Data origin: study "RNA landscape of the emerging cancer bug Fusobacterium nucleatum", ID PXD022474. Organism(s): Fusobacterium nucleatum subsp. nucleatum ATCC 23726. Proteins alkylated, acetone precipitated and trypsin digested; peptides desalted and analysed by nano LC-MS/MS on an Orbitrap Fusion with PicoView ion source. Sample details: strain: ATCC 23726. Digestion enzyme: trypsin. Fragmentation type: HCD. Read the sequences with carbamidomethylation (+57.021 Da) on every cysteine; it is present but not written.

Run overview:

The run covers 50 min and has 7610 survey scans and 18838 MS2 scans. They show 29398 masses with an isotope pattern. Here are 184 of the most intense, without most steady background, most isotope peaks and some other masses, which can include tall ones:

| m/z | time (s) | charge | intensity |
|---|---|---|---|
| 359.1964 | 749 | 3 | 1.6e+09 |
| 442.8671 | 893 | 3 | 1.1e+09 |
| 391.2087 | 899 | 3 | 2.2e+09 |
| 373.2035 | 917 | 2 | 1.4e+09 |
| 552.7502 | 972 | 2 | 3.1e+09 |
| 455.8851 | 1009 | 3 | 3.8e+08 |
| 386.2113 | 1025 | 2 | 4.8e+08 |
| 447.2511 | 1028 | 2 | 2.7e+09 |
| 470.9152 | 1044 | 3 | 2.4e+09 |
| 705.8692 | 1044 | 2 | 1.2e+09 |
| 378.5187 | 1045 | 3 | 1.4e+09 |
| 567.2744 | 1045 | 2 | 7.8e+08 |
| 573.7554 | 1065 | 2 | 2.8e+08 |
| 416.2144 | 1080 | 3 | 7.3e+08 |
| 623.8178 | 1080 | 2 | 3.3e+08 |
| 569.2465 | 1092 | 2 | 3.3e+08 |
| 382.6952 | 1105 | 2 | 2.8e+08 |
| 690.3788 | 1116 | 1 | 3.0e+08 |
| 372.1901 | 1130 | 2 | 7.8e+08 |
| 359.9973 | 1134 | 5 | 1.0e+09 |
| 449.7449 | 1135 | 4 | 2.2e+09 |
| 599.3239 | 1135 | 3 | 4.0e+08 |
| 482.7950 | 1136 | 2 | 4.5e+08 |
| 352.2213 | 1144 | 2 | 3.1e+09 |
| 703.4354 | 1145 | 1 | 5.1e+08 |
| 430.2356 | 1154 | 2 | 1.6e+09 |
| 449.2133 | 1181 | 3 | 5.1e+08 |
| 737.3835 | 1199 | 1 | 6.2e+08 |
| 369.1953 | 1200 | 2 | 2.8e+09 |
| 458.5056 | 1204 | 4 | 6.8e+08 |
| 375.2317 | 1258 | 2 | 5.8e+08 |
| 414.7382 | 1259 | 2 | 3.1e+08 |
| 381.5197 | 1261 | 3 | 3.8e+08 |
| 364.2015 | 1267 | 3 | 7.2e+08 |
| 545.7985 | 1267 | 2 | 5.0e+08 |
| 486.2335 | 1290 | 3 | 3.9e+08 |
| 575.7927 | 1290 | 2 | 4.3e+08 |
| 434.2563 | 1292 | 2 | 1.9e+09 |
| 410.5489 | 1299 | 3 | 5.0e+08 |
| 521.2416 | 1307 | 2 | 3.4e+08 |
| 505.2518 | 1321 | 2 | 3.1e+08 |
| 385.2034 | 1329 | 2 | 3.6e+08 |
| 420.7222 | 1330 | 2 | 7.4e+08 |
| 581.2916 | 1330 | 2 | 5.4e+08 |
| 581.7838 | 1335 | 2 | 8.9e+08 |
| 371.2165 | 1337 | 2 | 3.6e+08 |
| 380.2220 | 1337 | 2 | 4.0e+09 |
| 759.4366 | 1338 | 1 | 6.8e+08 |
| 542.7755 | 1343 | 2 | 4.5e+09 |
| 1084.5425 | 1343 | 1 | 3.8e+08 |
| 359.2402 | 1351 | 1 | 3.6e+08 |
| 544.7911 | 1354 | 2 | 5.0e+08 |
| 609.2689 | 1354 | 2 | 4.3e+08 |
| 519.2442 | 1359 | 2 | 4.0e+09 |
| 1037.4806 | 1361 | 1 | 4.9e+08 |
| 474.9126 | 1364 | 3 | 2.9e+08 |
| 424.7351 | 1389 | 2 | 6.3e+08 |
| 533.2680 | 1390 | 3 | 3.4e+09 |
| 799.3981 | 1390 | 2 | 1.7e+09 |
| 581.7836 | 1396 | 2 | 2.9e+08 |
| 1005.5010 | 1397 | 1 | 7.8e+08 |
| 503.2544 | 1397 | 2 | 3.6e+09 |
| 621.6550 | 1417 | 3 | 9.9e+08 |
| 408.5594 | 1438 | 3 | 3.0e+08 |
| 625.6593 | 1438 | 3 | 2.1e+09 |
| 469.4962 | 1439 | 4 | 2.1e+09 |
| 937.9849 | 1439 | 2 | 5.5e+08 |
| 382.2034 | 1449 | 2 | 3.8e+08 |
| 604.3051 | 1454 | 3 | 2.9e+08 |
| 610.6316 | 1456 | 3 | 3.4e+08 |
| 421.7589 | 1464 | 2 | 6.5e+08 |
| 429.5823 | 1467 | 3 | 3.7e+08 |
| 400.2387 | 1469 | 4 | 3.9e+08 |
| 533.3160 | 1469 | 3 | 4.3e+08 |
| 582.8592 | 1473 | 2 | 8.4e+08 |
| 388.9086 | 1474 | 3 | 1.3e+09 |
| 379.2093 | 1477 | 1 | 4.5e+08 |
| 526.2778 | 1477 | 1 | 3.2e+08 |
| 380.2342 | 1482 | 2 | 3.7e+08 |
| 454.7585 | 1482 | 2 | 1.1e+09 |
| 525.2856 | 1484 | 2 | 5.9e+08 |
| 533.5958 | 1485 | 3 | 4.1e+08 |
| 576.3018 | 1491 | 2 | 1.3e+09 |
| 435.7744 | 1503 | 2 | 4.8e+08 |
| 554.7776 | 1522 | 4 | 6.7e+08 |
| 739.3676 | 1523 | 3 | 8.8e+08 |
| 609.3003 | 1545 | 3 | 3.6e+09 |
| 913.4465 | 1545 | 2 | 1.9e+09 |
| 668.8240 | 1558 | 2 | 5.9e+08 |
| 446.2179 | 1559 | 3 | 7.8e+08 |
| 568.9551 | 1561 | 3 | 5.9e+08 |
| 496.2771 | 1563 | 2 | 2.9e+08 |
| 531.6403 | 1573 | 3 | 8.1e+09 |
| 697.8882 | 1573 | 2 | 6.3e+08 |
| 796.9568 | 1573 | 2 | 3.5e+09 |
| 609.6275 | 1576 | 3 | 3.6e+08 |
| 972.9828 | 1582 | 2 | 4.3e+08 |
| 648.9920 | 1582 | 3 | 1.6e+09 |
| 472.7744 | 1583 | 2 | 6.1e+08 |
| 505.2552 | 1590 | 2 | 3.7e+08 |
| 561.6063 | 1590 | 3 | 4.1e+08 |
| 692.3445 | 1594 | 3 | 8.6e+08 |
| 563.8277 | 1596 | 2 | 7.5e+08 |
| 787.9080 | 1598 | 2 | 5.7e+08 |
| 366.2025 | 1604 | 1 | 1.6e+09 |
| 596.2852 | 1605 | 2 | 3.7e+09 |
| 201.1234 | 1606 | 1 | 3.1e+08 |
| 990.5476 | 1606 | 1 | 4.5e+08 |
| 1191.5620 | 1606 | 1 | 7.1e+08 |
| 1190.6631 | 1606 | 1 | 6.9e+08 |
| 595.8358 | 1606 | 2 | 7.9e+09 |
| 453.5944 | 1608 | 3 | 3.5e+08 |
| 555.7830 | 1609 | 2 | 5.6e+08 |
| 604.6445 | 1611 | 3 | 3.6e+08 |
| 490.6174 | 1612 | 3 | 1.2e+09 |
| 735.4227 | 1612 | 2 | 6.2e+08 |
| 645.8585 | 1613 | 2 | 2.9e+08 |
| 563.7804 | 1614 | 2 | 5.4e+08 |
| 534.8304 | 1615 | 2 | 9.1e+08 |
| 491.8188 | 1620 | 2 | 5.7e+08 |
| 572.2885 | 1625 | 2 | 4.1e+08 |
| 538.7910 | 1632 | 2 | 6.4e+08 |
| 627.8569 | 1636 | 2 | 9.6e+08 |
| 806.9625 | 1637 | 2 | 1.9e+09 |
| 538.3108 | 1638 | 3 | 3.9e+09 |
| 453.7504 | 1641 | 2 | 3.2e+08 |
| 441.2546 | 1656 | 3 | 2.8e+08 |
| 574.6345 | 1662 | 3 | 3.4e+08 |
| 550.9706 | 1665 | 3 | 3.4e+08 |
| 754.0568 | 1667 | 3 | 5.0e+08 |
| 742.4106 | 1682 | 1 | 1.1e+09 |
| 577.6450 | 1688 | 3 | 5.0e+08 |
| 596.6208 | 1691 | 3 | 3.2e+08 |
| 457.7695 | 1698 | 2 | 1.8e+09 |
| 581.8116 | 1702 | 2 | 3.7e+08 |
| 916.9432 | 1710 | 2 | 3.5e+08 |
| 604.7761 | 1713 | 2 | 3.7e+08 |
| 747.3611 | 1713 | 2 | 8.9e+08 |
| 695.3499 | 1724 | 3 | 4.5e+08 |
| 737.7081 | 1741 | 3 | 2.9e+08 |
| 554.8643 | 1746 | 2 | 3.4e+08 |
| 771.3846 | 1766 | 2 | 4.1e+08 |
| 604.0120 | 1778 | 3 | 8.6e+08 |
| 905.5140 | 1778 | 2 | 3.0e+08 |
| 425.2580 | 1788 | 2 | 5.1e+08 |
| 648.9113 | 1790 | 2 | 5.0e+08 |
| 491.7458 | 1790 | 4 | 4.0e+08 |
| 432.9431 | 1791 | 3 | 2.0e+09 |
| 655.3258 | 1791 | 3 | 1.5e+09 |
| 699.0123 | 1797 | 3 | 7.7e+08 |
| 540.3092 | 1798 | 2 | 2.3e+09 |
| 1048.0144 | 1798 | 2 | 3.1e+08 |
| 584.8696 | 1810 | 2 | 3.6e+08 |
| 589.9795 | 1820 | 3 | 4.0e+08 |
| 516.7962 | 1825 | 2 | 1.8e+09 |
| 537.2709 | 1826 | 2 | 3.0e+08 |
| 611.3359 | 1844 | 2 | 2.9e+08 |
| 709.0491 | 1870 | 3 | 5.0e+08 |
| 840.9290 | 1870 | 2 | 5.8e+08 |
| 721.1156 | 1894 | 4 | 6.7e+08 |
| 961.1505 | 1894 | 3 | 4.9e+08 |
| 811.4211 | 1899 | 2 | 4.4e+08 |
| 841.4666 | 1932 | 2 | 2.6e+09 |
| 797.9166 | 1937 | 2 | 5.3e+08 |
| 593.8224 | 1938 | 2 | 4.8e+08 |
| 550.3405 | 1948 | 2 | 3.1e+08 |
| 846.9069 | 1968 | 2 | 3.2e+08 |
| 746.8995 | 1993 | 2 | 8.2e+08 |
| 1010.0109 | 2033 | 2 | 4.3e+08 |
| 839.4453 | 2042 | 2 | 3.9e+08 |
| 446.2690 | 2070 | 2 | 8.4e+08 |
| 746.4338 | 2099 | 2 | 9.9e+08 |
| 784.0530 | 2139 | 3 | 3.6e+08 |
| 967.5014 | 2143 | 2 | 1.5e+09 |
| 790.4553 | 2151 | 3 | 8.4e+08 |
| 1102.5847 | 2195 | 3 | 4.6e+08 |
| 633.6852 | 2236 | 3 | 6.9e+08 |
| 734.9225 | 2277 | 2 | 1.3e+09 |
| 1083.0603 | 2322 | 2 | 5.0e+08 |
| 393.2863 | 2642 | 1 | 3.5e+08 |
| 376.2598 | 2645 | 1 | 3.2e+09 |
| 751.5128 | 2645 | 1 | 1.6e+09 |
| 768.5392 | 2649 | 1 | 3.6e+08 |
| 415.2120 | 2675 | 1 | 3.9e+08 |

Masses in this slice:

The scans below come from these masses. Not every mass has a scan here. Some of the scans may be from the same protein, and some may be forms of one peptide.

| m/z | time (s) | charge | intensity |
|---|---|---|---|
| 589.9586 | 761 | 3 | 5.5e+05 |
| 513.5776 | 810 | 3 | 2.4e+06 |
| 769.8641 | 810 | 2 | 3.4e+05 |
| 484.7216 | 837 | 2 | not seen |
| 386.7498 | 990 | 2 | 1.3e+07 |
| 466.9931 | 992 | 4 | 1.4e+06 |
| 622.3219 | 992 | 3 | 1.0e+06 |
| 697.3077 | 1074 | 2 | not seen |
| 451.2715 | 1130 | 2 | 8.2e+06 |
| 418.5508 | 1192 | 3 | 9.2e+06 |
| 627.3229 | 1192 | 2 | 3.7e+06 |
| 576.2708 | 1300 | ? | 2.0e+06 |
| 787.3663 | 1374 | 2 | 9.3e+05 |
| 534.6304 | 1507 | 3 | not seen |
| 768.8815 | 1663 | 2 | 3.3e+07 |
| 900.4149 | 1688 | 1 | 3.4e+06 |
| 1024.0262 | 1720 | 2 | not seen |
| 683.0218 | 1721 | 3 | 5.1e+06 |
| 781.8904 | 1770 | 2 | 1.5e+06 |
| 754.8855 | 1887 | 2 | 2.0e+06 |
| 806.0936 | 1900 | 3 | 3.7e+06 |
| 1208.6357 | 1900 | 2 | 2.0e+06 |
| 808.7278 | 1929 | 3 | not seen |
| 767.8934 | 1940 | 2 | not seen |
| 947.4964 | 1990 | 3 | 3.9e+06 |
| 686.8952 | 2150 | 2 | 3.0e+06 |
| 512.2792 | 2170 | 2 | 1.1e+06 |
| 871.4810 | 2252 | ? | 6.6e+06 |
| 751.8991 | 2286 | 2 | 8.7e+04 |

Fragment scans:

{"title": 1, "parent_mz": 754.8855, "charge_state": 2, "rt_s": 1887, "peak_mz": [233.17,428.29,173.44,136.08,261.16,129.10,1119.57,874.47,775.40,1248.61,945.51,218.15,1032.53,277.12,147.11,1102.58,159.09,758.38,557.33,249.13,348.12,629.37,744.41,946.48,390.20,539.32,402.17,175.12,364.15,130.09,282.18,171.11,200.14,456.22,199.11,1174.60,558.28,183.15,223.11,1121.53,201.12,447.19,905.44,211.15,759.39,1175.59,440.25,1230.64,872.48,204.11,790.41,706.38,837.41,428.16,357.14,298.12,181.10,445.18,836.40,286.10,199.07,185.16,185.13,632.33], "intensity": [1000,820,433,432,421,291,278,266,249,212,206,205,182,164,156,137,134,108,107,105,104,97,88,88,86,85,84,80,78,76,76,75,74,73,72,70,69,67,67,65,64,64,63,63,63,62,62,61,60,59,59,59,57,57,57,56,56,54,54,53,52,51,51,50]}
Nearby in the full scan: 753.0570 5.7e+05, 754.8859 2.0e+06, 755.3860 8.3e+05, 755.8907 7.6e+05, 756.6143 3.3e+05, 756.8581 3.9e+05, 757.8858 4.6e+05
Fragment annotation:
mz,ion
147.11,y1+
218.15,y2+
428.29,y4+
557.33,y5+
775.40,y6+
874.47,y7+
945.51,y8+
1032.53,y9+
1119.57,y10+
1248.61,y11+
261.16,b2+
129.10,y1-H2O+
130.09,y1-NH3+
200.14,y2-H2O+
201.12,y2-NH3+
539.32,y5-H2O+
758.38,y6-NH3+
233.17,a2+
171.11,int. AV
183.15,int. PL-CO
185.13,int. LA
211.15,int. PL
249.13,int. FE-CO
277.12,int. FE
282.18,int. PLA
348.12,int. W[+31.9898]E
447.19,int. VW[+31.9898]E
159.09,imm. W
Top candidate: LFESSAVW[+31.9898]EPLAK (90%)

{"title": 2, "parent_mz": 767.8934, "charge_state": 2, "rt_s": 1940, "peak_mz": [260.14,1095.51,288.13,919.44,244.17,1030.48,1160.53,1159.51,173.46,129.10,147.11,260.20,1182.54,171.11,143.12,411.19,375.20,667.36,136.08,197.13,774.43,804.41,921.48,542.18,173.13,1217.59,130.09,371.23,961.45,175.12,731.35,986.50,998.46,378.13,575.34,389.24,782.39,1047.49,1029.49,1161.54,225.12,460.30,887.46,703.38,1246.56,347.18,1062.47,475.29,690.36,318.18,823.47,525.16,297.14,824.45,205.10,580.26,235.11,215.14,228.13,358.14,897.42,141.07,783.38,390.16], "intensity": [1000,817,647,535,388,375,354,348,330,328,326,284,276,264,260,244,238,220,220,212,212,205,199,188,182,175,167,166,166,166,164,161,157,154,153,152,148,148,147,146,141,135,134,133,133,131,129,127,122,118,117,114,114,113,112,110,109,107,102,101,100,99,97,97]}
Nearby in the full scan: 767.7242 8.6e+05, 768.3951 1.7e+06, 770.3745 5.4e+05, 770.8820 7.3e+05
Fragment annotation:
mz,ion
147.11,y1+
260.20,y2+
389.24,y3+
575.34,y5+
690.36,y6+
804.41,y7+
919.44,y8+
1217.59,y11+
171.11,b2+
318.18,b3+
375.20,b4+
1047.49,b10+
129.10,y1-H2O+
130.09,y1-NH3+
371.23,y3-H2O+
1029.49,y9-H2O+
1030.48,y9-NH3+
143.12,a2+
Top candidate: GLFGLQN[+0.9840]NDSVEIK (90%); or GLFGLQNN[+0.9840]DSVEIK (10%)
The peaks do not settle the modification site.

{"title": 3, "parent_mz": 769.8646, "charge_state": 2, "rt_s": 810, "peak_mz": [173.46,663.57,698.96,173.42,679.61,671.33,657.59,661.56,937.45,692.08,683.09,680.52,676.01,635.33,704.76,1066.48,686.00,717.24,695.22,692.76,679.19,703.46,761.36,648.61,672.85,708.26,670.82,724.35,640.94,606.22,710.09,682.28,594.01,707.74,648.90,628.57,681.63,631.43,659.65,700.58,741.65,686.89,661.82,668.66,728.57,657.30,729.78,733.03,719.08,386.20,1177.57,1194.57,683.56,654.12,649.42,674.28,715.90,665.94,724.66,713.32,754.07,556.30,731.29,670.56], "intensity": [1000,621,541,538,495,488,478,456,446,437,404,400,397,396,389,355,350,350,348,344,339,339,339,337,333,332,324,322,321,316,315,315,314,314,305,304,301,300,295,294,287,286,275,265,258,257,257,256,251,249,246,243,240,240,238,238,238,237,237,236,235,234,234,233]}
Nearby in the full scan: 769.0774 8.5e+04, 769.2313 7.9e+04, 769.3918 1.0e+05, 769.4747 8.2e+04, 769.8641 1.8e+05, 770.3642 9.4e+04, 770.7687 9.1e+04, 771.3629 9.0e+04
Fragment annotation:
mz,ion
937.45,y8+
1066.48,y9+
1194.57,y10+
661.82,y11++
386.20,y3-H2O+
761.36,precursor-NH3++
Top candidate: ESKQETTTTEEQK (70%)

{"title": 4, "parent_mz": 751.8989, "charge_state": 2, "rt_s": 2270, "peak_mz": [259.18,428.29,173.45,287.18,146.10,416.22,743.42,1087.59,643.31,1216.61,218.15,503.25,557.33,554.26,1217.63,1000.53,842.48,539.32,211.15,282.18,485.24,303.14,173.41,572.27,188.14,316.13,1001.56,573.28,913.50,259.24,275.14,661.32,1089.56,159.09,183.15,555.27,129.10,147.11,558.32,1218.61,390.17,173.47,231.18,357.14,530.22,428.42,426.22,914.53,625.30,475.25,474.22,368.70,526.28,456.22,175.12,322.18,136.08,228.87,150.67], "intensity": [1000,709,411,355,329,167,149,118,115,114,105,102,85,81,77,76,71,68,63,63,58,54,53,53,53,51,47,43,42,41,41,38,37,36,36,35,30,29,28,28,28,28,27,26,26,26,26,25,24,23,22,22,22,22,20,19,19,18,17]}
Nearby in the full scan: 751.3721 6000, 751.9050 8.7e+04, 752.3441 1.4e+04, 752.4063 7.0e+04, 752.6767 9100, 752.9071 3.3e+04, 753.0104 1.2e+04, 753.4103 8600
Relative to scan 1, this peptide measures about 5.97 Da lighter. Recurring here: that scan's y1+, y2+, y4+ and y5+.
Fragment annotation:
mz,ion
147.11,y1+
218.15,y2+
428.29,y4+
557.33,y5+
743.42,y6+
842.48,y7+
913.50,y8+
1000.53,y9+
1087.59,y10+
1216.61,y11+
287.18,b2+
416.22,b3+
503.25,b4+
661.32,b6+
129.10,y1-H2O+
539.32,y5-H2O+
485.24,b4-H2O+
572.27,b5-H2O+
643.31,b6-H2O+
259.18,a2+
183.15,int. PL-CO
211.15,int. PL
282.18,int. PLA
316.13,int. WE
159.09,imm. W
Top candidate: [+26.0157]-LFESSAVWEPLAK (90%)

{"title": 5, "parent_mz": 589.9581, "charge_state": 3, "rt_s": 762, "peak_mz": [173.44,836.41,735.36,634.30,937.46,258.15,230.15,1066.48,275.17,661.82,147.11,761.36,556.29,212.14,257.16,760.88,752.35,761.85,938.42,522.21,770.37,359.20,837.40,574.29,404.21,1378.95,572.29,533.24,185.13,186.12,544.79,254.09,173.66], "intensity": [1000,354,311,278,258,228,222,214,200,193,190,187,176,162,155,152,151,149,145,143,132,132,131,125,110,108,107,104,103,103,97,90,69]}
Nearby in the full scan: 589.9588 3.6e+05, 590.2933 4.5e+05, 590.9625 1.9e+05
Fragment annotation:
mz,ion
147.11,y1+
275.17,y2+
404.21,y3+
634.30,y5+
735.36,y6+
836.41,y7+
937.46,y8+
1066.48,y9+
661.82,y11++
230.15,b2+
257.16,y2-H2O+
258.15,y2-NH3+
761.36,y13-NH3++
212.14,b2-H2O+
Top candidate: TKESKQETTTTEEQK (99%)

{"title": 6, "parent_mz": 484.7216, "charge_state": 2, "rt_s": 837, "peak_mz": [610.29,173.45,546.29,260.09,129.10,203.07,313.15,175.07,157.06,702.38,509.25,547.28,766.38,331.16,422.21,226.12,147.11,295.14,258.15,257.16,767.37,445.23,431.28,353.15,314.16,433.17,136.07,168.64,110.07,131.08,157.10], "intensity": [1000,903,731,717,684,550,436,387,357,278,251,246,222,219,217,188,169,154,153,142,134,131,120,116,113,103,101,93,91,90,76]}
Fragment annotation:
mz,ion
147.11,y1+
422.21,y3+
509.25,y4+
610.29,y5+
766.38,y7+
203.07,b2+
260.09,b3+
129.10,y1-H2O+
257.16,y2-H2O+
258.15,y2-NH3+
546.29,y5-CH4SO+
702.38,y7-CH4SO+
175.07,a2+
Top candidate: SDGVTSM[+15.9949]QK (99%)

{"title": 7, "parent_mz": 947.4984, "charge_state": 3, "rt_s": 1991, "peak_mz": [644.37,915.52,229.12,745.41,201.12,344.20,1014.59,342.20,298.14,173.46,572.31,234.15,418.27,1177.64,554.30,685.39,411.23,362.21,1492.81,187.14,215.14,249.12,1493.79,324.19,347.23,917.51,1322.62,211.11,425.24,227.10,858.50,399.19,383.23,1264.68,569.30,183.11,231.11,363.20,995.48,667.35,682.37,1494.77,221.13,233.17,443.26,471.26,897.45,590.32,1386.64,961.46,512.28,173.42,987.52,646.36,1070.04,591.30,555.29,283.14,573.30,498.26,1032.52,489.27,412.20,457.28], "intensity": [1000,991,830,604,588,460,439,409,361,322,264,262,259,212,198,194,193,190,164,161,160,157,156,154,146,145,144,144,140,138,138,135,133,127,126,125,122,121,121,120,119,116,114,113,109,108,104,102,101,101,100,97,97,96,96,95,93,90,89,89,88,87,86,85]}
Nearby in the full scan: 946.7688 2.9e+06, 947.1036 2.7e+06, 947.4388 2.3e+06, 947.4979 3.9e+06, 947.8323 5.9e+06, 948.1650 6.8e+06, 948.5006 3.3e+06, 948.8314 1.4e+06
Fragment annotation:
mz,ion
234.15,y2+
347.23,y3+
418.27,y4+
644.37,y6+
745.41,y7+
858.50,y8+
915.52,y9+
1014.59,y10+
1177.64,y11+
1264.68,y12+
229.12,b2+
342.20,b3+
489.27,b4+
590.32,b5+
211.11,b2-H2O+
324.19,b3-H2O+
471.26,b4-H2O+
572.31,b5-H2O+
685.39,b6-H2O+
201.12,a2+
187.14,int. TI-CO
215.14,int. TI
221.13,int. FT-CO
227.10,int. PE
231.11,int. FT-H2O
249.12,int. FT
298.14,int. PEA
344.20,int. LFT-H2O
362.21,int. LFT
399.19,int. TPEA
411.23,int. PEAI
498.26,int. PEAIS
Top candidate: EVLFTILNDKQM[+15.9949]QSYVGITPEAISK (99%)

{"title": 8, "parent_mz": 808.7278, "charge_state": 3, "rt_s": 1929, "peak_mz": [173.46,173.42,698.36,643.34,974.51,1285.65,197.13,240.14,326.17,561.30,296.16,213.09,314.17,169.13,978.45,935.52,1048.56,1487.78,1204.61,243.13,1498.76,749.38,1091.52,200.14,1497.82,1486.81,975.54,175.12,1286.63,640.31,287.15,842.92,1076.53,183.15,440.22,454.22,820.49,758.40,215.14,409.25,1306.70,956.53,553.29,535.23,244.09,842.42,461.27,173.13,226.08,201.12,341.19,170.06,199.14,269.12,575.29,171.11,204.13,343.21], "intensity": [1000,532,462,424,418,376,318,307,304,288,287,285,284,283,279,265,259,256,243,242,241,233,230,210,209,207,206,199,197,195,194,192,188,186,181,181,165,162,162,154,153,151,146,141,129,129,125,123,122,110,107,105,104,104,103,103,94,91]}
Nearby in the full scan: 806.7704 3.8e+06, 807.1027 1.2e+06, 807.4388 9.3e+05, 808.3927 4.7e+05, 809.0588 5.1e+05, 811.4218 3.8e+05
Fragment annotation:
mz,ion
561.30,y6+
698.36,y7+
974.51,y9+
1285.65,y12+
643.34,y12++
749.38,y14++
842.42,y15++
269.12,b3-H2O+
Top candidate: ATNPLDQWPDPDVYIHAASGQK isolated at M+1 (90%)

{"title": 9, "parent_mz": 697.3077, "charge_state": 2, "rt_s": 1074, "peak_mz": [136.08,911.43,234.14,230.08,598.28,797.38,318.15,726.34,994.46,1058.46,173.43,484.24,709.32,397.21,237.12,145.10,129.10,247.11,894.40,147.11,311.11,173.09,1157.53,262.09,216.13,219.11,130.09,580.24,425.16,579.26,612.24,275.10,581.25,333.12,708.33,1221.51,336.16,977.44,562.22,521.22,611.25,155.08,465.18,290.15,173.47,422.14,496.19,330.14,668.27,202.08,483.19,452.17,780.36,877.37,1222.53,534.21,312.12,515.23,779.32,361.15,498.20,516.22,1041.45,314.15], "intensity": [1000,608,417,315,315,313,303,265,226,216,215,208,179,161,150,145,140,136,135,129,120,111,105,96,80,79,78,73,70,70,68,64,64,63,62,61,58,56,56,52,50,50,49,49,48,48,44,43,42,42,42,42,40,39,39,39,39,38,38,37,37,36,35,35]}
Fragment annotation:
mz,ion
147.11,y1+
234.14,y2+
397.21,y3+
484.24,y4+
598.28,y5+
726.34,y6+
797.38,y7+
911.43,y8+
1058.46,y9+
1221.51,y10+
173.09,b2+
336.16,b3+
483.19,b4+
668.27,b6+
129.10,y1-H2O+
130.09,y1-NH3+
216.13,y2-H2O+
581.25,y5-NH3+
708.33,y6-H2O+
709.32,y6-NH3+
780.36,y7-NH3+
894.40,y8-NH3+
994.46,y9-CH4SO+
1041.45,y9-NH3+
521.22,y9-NH3++
1157.53,y10-CH4SO+
155.08,b2-H2O+
318.15,b3-H2O+
465.18,b4-H2O+
145.10,a2+
202.08,int. NS
262.09,int. M[+15.9949]N
311.11,int. YM[+15.9949]
330.14,int. QNS
333.12,int. M[+15.9949]NA
496.19,int. YM[+15.9949]NA
136.08,imm. Y
Top candidate: ATYM[+15.9949]NAQNSYSK (99%)

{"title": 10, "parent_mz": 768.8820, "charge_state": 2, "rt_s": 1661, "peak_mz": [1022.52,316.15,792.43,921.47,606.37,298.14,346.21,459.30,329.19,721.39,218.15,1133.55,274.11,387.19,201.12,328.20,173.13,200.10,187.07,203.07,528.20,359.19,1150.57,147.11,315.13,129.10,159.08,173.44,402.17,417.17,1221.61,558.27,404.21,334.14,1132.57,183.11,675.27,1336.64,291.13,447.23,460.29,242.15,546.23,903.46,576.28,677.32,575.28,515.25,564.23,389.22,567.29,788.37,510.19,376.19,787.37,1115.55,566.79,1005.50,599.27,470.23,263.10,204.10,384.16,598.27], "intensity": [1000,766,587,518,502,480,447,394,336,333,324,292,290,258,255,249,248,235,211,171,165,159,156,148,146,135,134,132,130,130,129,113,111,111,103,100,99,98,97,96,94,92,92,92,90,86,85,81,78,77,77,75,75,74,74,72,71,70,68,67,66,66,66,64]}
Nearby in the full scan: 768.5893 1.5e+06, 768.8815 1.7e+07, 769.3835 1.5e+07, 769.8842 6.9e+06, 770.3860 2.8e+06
Fragment annotation:
mz,ion
147.11,y1+
218.15,y2+
346.21,y3+
459.30,y4+
606.37,y5+
721.39,y6+
792.43,y7+
921.47,y8+
1022.52,y9+
1150.57,y10+
1221.61,y11+
1336.64,y12+
201.12,b2+
316.15,b3+
387.19,b4+
515.25,b5+
129.10,y1-H2O+
328.20,y3-H2O+
329.19,y3-NH3+
903.46,y8-H2O+
1005.50,y9-NH3+
1132.57,y10-H2O+
1133.55,y10-NH3+
566.79,y10-H2O++
183.11,b2-H2O+
298.14,b3-H2O+
599.27,b6-NH3+
173.13,a2+
359.19,a4+
159.08,int. DA-CO
187.07,int. DA
200.10,int. AQ
203.07,int. SD
242.15,int. LQ
263.10,int. DF
274.11,int. SDA
315.13,int. DAQ
334.14,int. ADF
376.19,int. DFL
389.22,int. FLQ
402.17,int. SDAQ
447.23,int. ADFL
567.29,y10-H2O++ iso1
Top candidate: LSDAQTEADFLQAK (99%)

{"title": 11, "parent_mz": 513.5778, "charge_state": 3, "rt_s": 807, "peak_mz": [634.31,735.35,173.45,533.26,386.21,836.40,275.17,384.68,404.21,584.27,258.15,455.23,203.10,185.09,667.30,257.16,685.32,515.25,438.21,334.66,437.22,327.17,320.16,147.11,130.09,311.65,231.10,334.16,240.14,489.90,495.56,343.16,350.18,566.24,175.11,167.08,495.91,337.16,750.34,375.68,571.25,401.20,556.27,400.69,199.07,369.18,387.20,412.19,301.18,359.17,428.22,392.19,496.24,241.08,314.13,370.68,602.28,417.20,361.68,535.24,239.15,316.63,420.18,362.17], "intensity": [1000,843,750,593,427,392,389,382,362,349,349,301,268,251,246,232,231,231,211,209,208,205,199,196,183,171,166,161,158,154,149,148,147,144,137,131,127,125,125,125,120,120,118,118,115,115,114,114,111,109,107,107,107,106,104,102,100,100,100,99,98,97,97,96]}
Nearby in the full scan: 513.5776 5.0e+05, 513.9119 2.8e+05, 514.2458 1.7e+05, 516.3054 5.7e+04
Against scan 5, this peptide measures about 229.14 Da lighter. Recurring here: scan 5's y1+, y2+, y3+, y5+, y6+ and y7+.
Fragment annotation:
mz,ion
147.11,y1+
275.17,y2+
404.21,y3+
533.26,y4+
634.31,y5+
735.35,y6+
836.40,y7+
602.28,b5+
130.09,y1-NH3+
257.16,y2-H2O+
258.15,y2-NH3+
386.21,y3-H2O+
515.25,y4-H2O+
199.07,b2-H2O+
327.17,b3-H2O+
455.23,b4-H2O+
584.27,b5-H2O+
685.32,b6-H2O+
343.16,b6-H2O++
175.11,int. TT-CO
185.09,int. TT-H2O
203.10,int. TT
231.10,int. ET
Top candidate: ESKQETTTTEEQK (99%)

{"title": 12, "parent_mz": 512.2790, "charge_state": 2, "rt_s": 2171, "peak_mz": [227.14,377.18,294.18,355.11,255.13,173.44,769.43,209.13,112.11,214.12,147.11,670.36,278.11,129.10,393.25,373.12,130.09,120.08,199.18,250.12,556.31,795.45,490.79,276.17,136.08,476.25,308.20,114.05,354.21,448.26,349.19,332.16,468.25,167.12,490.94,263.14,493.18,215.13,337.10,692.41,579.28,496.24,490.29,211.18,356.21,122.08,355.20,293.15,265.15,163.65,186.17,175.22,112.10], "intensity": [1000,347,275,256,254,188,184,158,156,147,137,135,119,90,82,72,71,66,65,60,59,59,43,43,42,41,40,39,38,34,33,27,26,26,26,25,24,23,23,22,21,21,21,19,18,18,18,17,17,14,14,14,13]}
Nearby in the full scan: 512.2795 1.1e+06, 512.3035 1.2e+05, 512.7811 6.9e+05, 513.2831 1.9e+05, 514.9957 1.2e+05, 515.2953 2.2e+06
Fragment annotation:
mz,ion
147.11,y1+
294.18,y2+
393.25,y3+
556.31,y4+
670.36,y5+
769.43,y6+
255.13,b2+
354.21,b3+
468.25,b4+
129.10,y1-H2O+
130.09,y1-NH3+
276.17,y2-H2O+
114.05,a1+
227.14,a2+
214.12,int. VN
250.12,int. NY-CO
263.14,int. YV
278.11,int. NY
377.18,int. VNY
476.25,int. VNYV
120.08,imm. F
136.08,imm. Y
Top candidate: [+26.0157]-DLVNYVFK (85%)

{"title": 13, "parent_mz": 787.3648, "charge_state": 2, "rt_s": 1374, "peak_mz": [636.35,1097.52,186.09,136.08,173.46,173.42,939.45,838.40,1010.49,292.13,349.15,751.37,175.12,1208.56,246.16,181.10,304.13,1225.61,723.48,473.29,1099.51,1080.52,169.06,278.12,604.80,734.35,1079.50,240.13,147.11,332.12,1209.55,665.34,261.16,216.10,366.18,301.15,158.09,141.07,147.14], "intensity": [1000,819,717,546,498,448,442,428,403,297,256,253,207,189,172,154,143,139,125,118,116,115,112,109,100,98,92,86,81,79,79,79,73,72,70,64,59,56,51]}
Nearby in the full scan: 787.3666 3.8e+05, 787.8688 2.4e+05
Fragment annotation:
mz,ion
175.12,y1+
246.16,y2+
473.29,y4+
636.35,y5+
751.37,y6+
838.40,y7+
939.45,y8+
1010.49,y9+
1097.52,y10+
186.09,b2+
349.15,b3+
734.35,y6-NH3+
1079.50,y10-H2O+
1208.56,y11-NH3+
169.06,b2-NH3+
332.12,b3-NH3+
158.09,a2+
292.13,int. YQ
136.08,imm. Y
Top candidate: ANYQSATSN[+0.9840]YNIAR (98%)

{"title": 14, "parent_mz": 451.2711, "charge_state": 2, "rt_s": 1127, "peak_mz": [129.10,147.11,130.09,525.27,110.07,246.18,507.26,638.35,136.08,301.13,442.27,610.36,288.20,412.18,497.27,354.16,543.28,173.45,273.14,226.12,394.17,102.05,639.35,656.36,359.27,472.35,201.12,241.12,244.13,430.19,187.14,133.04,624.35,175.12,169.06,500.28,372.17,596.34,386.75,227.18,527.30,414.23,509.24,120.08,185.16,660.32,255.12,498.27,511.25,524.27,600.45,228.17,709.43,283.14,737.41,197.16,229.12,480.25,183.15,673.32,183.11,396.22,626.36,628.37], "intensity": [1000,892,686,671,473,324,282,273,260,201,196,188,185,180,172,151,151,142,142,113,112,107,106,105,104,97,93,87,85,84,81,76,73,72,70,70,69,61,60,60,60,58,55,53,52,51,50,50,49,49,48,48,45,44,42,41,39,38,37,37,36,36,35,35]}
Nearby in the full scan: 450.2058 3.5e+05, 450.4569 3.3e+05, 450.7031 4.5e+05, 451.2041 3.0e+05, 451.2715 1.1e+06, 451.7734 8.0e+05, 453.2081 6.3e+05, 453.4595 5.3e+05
Fragment annotation:
mz,ion
147.11,y1+
246.18,y2+
359.27,y3+
472.35,y4+
600.45,y5+
386.75,y7++
430.19,b4+
543.28,b5+
656.36,b6+
129.10,y1-H2O+
130.09,y1-NH3+
228.17,y2-H2O+
169.06,b2-H2O+
412.18,b4-H2O+
525.27,b5-H2O+
638.35,b6-H2O+
737.41,b7-H2O+
102.05,a1+
628.37,a6+
442.27,precursor-H2O++
227.18,int. II
244.13,int. DK
414.23,int. GDKI
Top candidate: EGDKIIVK (99%)

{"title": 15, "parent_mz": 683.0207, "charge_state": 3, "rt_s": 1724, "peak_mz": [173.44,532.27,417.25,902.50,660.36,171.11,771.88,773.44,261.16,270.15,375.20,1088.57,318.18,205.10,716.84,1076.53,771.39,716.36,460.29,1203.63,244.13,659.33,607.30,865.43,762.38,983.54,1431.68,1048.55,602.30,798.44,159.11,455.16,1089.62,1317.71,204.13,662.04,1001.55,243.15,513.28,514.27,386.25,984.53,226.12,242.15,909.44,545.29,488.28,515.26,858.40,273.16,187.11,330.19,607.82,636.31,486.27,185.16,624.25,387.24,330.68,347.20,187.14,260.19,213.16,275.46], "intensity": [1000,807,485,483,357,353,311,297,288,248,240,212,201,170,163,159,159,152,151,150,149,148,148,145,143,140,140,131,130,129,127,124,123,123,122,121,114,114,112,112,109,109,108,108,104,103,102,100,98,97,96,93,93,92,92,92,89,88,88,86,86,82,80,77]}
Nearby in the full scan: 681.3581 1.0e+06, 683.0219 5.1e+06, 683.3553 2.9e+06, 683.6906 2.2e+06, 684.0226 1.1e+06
Against scan 2, this peptide measures about 512.27 Da heavier. Recurring here: scan 2's b2+, b3+ and b4+. Shifted by that mass: that scan's y8+ to 1431.68 (y13+ here).
Fragment annotation:
mz,ion
261.16,y2+
417.25,y4+
532.27,y5+
660.36,y6+
330.68,y6++
773.44,y7+
387.24,y7++
902.50,y8+
1001.55,y9+
1203.63,y11+
659.33,y12++
1431.68,y13+
716.36,y13++
865.43,y16++
171.11,b2+
318.18,b3+
375.20,b4+
488.28,b5+
244.13,y2-NH3+
983.54,y9-H2O+
984.53,y9-NH3+
771.39,y14-H2O++
771.88,y14-NH3++
460.29,a5+
159.11,int. SV-CO
187.11,int. SV
205.10,int. FG
242.15,int. LQ
Top candidate: GLFGLQNNDSVEIKN[+0.9840]GVNK (99%)

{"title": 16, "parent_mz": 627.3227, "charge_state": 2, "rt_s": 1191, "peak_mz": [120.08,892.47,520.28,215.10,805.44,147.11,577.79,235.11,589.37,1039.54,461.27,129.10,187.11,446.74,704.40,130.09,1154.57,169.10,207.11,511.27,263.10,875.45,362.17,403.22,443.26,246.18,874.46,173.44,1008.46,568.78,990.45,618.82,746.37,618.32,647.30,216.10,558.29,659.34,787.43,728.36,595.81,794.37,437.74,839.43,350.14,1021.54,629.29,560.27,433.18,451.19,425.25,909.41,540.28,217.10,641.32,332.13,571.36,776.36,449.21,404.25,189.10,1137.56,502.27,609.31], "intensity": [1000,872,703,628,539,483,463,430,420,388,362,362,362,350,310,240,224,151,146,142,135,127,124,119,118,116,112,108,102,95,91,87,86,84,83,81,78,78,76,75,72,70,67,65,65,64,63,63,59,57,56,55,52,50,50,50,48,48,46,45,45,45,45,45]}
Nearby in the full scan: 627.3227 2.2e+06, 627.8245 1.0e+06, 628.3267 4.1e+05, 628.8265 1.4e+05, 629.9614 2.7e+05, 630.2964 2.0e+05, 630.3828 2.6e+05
Fragment annotation:
mz,ion
147.11,y1+
246.18,y2+
404.25,y4+
461.27,y5+
589.37,y6+
704.40,y7+
805.44,y8+
403.22,y8++
892.47,y9+
446.74,y9++
1039.54,y10+
520.28,y10++
1154.57,y11+
577.79,y11++
215.10,b2+
362.17,b3+
449.21,b4+
1008.46,b10+
129.10,y1-H2O+
130.09,y1-NH3+
443.26,y5-H2O+
571.36,y6-H2O+
787.43,y8-H2O+
874.46,y9-H2O+
875.45,y9-NH3+
437.74,y9-H2O++
1021.54,y10-H2O+
511.27,y10-H2O++
568.78,y11-H2O++
990.45,b10-H2O+
187.11,a2+
618.32,precursor-H2O++
618.82,precursor-NH3++
207.11,int. FS-CO
217.10,int. FS-H2O
235.11,int. FS
263.10,int. DF
332.13,int. DFS-H2O
350.14,int. DFS
120.08,imm. F
Top candidate: VDFSTDKGGTVK (99%)

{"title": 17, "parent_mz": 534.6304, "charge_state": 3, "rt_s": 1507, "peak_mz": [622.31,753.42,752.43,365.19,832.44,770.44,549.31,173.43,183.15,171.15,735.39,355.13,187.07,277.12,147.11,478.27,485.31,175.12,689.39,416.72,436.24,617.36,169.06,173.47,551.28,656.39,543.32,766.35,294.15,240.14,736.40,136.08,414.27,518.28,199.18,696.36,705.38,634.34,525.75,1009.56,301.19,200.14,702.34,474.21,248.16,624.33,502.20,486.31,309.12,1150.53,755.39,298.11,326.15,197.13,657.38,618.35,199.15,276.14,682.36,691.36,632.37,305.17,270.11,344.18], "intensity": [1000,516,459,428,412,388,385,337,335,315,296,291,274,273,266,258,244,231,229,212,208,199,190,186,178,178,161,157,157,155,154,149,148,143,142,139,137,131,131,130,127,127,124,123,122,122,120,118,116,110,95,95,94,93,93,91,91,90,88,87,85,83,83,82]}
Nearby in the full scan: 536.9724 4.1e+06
Fragment annotation:
mz,ion
147.11,y1+
248.16,y2+
436.24,y4+
551.28,y5+
276.14,y5++
622.31,y6+
735.39,y7+
832.44,y8+
416.72,y8++
200.14,b2+
414.27,b4+
543.32,b5+
656.39,b6+
770.44,b7+
752.43,b7-H2O+
753.42,b7-NH3+
344.18,int. ITE
Top candidate: AKITELNPIADSTTK (99%)

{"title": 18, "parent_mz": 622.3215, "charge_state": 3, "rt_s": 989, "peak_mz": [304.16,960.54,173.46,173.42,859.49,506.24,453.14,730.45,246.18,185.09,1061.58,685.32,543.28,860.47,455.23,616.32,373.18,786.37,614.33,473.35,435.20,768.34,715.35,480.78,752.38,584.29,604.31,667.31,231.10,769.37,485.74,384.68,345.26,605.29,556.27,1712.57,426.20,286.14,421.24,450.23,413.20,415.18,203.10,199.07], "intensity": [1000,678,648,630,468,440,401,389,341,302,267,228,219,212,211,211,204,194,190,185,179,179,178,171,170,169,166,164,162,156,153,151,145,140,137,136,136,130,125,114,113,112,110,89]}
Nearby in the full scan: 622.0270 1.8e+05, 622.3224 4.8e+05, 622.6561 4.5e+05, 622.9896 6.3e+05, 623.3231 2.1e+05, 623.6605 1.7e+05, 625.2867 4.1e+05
Compared with scan 11, this peptide measures about 326.23 Da heavier. Moved by the same mass: scan 11's y1+ to 473.35 (y4+ here), y3+ to 730.45 (y6+ here), y4+ to 859.49 (y7+ here), y5+ to 960.54 (y8+ here), y6+ to 1061.58 (y9+ here).
Fragment annotation:
mz,ion
246.18,y2+
345.26,y3+
473.35,y4+
730.45,y6+
859.49,y7+
960.54,y8+
1061.58,y9+
421.24,y7-H2O++
752.38,y13-NH3++
199.07,b2-H2O+
455.23,b4-H2O+
685.32,b6-H2O+
786.37,b7-H2O+
616.32,precursor-H2O+++
Top candidate: ESKQETTTTEEQKVVK (90%)

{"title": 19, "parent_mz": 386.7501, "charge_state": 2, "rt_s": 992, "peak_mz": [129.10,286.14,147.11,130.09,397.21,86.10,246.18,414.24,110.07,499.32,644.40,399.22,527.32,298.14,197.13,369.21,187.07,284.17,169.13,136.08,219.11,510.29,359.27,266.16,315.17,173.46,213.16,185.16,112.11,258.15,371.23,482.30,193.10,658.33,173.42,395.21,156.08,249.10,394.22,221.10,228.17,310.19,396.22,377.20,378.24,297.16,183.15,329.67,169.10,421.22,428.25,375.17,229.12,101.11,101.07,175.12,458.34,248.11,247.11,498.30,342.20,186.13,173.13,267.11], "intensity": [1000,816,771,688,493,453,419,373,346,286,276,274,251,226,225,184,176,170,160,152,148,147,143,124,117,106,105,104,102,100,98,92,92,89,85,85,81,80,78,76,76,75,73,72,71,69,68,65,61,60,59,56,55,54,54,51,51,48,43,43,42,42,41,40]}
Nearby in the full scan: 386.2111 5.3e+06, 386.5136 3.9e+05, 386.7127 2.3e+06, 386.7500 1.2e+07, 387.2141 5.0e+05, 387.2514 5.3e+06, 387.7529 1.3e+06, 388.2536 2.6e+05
Fragment annotation:
mz,ion
147.11,y1+
246.18,y2+
359.27,y3+
458.34,y4+
644.40,y6+
186.13,b2+
315.17,b3+
414.24,b4+
527.32,b5+
129.10,y1-H2O+
130.09,y1-NH3+
228.17,y2-H2O+
169.10,b2-NH3+
297.16,b3-H2O+
298.14,b3-NH3+
396.22,b4-H2O+
397.21,b4-NH3+
510.29,b5-NH3+
101.11,a1+
499.32,a5+
378.24,precursor-NH3++
185.16,int. VI-CO
187.07,int. GE
213.16,int. VI
229.12,int. EV
286.14,int. GEV
342.20,int. EVI
399.22,int. GEVI
86.10,imm. L/I
Top candidate: KGEVIVK (99%)

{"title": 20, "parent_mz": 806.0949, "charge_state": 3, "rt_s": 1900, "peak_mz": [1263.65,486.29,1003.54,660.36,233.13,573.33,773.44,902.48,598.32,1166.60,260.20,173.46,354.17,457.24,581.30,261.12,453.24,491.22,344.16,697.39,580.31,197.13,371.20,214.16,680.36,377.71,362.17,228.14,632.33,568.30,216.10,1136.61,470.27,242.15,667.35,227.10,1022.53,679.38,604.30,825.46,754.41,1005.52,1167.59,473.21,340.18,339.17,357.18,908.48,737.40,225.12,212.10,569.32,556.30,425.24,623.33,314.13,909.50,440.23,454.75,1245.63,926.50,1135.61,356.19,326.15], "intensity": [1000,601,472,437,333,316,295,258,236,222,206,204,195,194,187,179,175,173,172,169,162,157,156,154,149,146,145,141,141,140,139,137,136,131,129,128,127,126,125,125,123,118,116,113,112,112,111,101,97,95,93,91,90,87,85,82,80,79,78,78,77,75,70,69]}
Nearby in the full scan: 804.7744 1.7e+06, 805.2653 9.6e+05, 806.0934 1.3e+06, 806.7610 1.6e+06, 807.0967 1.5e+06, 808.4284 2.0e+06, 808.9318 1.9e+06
Fragment annotation:
mz,ion
260.20,y2+
486.29,y4+
573.33,y5+
660.36,y6+
773.44,y7+
902.48,y8+
1003.54,y9+
1166.60,y10+
1263.65,y11+
632.33,y11++
242.15,b2+
371.20,b3+
470.27,b4+
598.32,b5+
697.39,b6+
754.41,b7+
825.46,b8+
926.50,b9+
556.30,y5-NH3+
1245.63,y11-H2O+
623.33,y11-H2O++
225.12,b2-NH3+
354.17,b3-NH3+
453.24,b4-NH3+
580.31,b5-H2O+
581.30,b5-NH3+
679.38,b6-H2O+
680.36,b6-NH3+
737.40,b7-NH3+
908.48,b9-H2O+
1022.53,b10-H2O+
1135.61,b11-H2O+
1136.61,b11-NH3+
214.16,a2+
216.10,int. TN
228.14,int. VQ
233.13,int. PY-CO
261.12,int. PY
314.13,int. SPE
344.16,int. PYT-H2O
356.19,int. QVGA
362.17,int. PYT
491.22,int. PYTE
604.30,int. PYTEI
Top candidate: QIEVQVGATNLPYTEISSPEIK (99%)

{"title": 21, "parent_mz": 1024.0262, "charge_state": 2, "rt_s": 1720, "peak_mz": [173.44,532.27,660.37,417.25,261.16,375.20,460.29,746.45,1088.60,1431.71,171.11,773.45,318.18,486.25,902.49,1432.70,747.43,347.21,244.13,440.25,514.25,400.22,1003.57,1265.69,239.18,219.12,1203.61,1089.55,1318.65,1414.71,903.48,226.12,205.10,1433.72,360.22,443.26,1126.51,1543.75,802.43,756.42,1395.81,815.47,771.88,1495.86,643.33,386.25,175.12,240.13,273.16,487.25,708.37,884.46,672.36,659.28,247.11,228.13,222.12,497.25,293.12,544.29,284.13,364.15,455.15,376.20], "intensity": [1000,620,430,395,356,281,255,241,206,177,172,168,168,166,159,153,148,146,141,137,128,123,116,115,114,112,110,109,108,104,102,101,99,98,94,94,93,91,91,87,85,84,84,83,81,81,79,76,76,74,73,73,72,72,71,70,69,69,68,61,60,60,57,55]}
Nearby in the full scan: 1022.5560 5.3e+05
Same neutral mass as scan 15, at another charge and at about the same time. Shared peaks include scan 15's y2+, y4+, y5+, y6+, y7+, y8+, y11+ and y13+.
Fragment annotation:
mz,ion
261.16,y2+
360.22,y3+
417.25,y4+
532.27,y5+
660.37,y6+
773.45,y7+
902.49,y8+
1088.60,y10+
1203.61,y11+
1431.71,y13+
171.11,b2+
318.18,b3+
375.20,b4+
244.13,y2-NH3+
400.22,y4-NH3+
756.42,y7-NH3+
771.88,y14-NH3++
347.21,a4+
205.10,int. FG
Top candidate: GLFGLQNNDSVEIKN[+0.9840]GVNK (99%)

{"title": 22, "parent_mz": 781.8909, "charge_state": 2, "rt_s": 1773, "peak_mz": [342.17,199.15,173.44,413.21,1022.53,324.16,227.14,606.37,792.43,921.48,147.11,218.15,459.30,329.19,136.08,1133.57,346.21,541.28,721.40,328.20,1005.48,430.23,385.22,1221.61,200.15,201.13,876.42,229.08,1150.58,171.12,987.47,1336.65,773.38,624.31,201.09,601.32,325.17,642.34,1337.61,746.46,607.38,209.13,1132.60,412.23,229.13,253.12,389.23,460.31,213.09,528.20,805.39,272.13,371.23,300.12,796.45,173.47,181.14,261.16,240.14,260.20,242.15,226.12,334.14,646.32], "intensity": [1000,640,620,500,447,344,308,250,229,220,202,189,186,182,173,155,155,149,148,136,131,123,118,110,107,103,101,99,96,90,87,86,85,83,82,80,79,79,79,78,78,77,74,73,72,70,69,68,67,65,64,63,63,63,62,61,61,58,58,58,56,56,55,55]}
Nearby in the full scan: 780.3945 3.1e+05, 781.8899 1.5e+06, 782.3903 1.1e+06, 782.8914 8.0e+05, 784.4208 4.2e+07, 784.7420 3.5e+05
Compared with scan 10, this peptide measures about 26.02 Da heavier. The peaks in common include scan 10's y4+, y5+, y6+, y7+, y8+, y9+, y10+ and y12+. Shifted by that mass: that scan's b2+ to 227.14, b3+ to 342.17, b4+ to 413.21, b5+ to 541.28.
Fragment annotation:
mz,ion
147.11,y1+
218.15,y2+
346.21,y3+
459.30,y4+
606.37,y5+
721.40,y6+
792.43,y7+
921.48,y8+
1022.53,y9+
1150.58,y10+
1336.65,y12+
227.14,b2+
342.17,b3+
413.21,b4+
541.28,b5+
201.13,y2-NH3+
328.20,y3-H2O+
329.19,y3-NH3+
1133.57,y10-NH3+
209.13,b2-H2O+
324.16,b3-H2O+
624.31,b6-H2O+
199.15,a2+
773.38,precursor-NH3++
201.09,int. EA
242.15,int. LQ
261.16,int. FL
Top candidate: [+26.0157]-LSDAQTEADFLQAK (90%)

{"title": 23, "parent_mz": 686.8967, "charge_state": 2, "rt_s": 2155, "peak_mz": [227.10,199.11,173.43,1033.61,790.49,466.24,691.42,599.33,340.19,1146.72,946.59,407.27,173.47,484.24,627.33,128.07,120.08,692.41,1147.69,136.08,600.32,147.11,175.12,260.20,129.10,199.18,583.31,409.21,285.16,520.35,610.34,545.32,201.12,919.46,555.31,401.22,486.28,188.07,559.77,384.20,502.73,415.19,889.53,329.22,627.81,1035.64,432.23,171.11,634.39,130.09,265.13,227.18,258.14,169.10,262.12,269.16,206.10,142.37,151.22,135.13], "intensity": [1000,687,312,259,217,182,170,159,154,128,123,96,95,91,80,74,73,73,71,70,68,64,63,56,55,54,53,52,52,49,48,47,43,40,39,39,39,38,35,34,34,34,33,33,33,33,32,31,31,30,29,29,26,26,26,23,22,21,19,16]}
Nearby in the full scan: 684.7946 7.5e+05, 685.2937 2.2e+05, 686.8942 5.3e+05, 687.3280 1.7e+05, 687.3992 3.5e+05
Fragment annotation:
mz,ion
147.11,y1+
260.20,y2+
407.27,y3+
520.35,y4+
634.39,y5+
691.42,y6+
790.49,y7+
1033.61,y10+
227.10,b2+
340.19,b3+
484.24,b5+
583.31,b6+
129.10,y1-H2O+
130.09,y1-NH3+
409.21,b4-H2O+
466.24,b5-H2O+
199.11,a2+
201.12,int. IS
285.16,int. GNL
432.23,int. GNLF
120.08,imm. F
Top candidate: [+26.0157]-AEISGVVGNLFIK (90%)

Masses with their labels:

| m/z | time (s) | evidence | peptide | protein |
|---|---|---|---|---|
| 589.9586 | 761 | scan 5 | TKESKQETTTTEEQK | Efflux transporter, RND family, MFP subunit (D5REV8) |
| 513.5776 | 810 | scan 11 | ESKQETTTTEEQK | Efflux transporter, RND family, MFP subunit (D5REV8) |
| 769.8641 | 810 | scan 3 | ESKQETTTTEEQK (uncertain) | Efflux transporter, RND family, MFP subunit (D5REV8), if the peptide is right |
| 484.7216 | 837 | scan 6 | SDGVTSM[+15.9949]QK | Succinylglutamate desuccinylase/aspartoacylase family protein (D5REH8) |
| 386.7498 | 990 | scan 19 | KGEVIVK | Efflux transporter, RND family, MFP subunit (D5REV8) |
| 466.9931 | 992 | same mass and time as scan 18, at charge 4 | ESKQETTTTEEQKVVK | Efflux transporter, RND family, MFP subunit (D5REV8) |
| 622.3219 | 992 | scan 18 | ESKQETTTTEEQKVVK | Efflux transporter, RND family, MFP subunit (D5REV8) |
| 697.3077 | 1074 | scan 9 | ATYM[+15.9949]NAQNSYSK | Efflux transporter, RND family, MFP subunit (D5REV8) |
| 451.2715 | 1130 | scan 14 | EGDKIIVK | Efflux transporter, RND family, MFP subunit (D5REV8) |
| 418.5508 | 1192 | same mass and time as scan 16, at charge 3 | VDFSTDKGGTVK | Efflux transporter, RND family, MFP subunit (D5REV8) |
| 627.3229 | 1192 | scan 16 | VDFSTDKGGTVK | Efflux transporter, RND family, MFP subunit (D5REV8) |
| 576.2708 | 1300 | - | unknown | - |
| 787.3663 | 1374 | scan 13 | ANYQSATSN[+0.9840]YNIAR | Efflux transporter, RND family, MFP subunit (D5REV8) |
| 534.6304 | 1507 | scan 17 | AKITELNPIADSTTK | Efflux transporter, RND family, MFP subunit (D5REV8) |
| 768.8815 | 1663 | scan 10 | LSDAQTEADFLQAK | Efflux transporter, RND family, MFP subunit (D5REV8) |
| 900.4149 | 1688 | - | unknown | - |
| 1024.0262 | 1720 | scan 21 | GLFGLQNNDSVEIKN[+0.9840]GVNK | Efflux transporter, RND family, MFP subunit (D5REV8) |
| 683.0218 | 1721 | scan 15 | GLFGLQNNDSVEIKN[+0.9840]GVNK | Efflux transporter, RND family, MFP subunit (D5REV8) |
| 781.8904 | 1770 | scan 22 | [+26.0157]-LSDAQTEADFLQAK | Efflux transporter, RND family, MFP subunit (D5REV8) |
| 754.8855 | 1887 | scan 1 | LFESSAVW[+31.9898]EPLAK | Efflux transporter, RND family, MFP subunit (D5REV8) |
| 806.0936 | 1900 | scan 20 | QIEVQVGATNLPYTEISSPEIK | Efflux transporter, RND family, MFP subunit (D5REV8) |
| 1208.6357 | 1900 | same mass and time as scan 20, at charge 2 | QIEVQVGATNLPYTEISSPEIK | Efflux transporter, RND family, MFP subunit (D5REV8) |
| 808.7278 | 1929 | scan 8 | ATNPLDQWPDPDVYIHAASGQK isolated at M+1 | Succinylglutamate desuccinylase/aspartoacylase family protein (D5REH8) |
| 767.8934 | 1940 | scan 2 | GLFGLQN[+0.9840]NDSVEIK (site uncertain) | Efflux transporter, RND family, MFP subunit (D5REV8) |
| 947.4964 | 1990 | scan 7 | EVLFTILNDKQM[+15.9949]QSYVGITPEAISK | Efflux transporter, RND family, MFP subunit (D5REV8) |
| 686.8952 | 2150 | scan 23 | [+26.0157]-AEISGVVGNLFIK | Efflux transporter, RND family, MFP subunit (D5REV8) |
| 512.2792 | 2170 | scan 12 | [+26.0157]-DLVNYVFK | Efflux transporter, RND family, MFP subunit (D5REV8) |
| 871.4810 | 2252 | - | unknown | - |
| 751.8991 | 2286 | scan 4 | [+26.0157]-LFESSAVWEPLAK | Efflux transporter, RND family, MFP subunit (D5REV8) |

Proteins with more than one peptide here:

- Scans 1, 2, 4, 5, 7, 9, 10, 11, 12, 13, 14, 15, 16, 17, 18, 19, 20, 21, 22 and 23: 17 peptides of Efflux transporter, RND family, MFP subunit (HMPREF0397_1743, D5REV8). These scans cover residues 27-44, 59-83, 95-129, 168-179, 184-196, 205-229, 249-263, 307-314 and 322-370 of its 370 residues. Scan 3 may belong here too.
- Scans 6 and 8: 2 peptides of Succinylglutamate desuccinylase/aspartoacylase family protein (HMPREF0397_1613, D5REH8). These scans cover residues 38-46 and 147-168 of its 378 residues.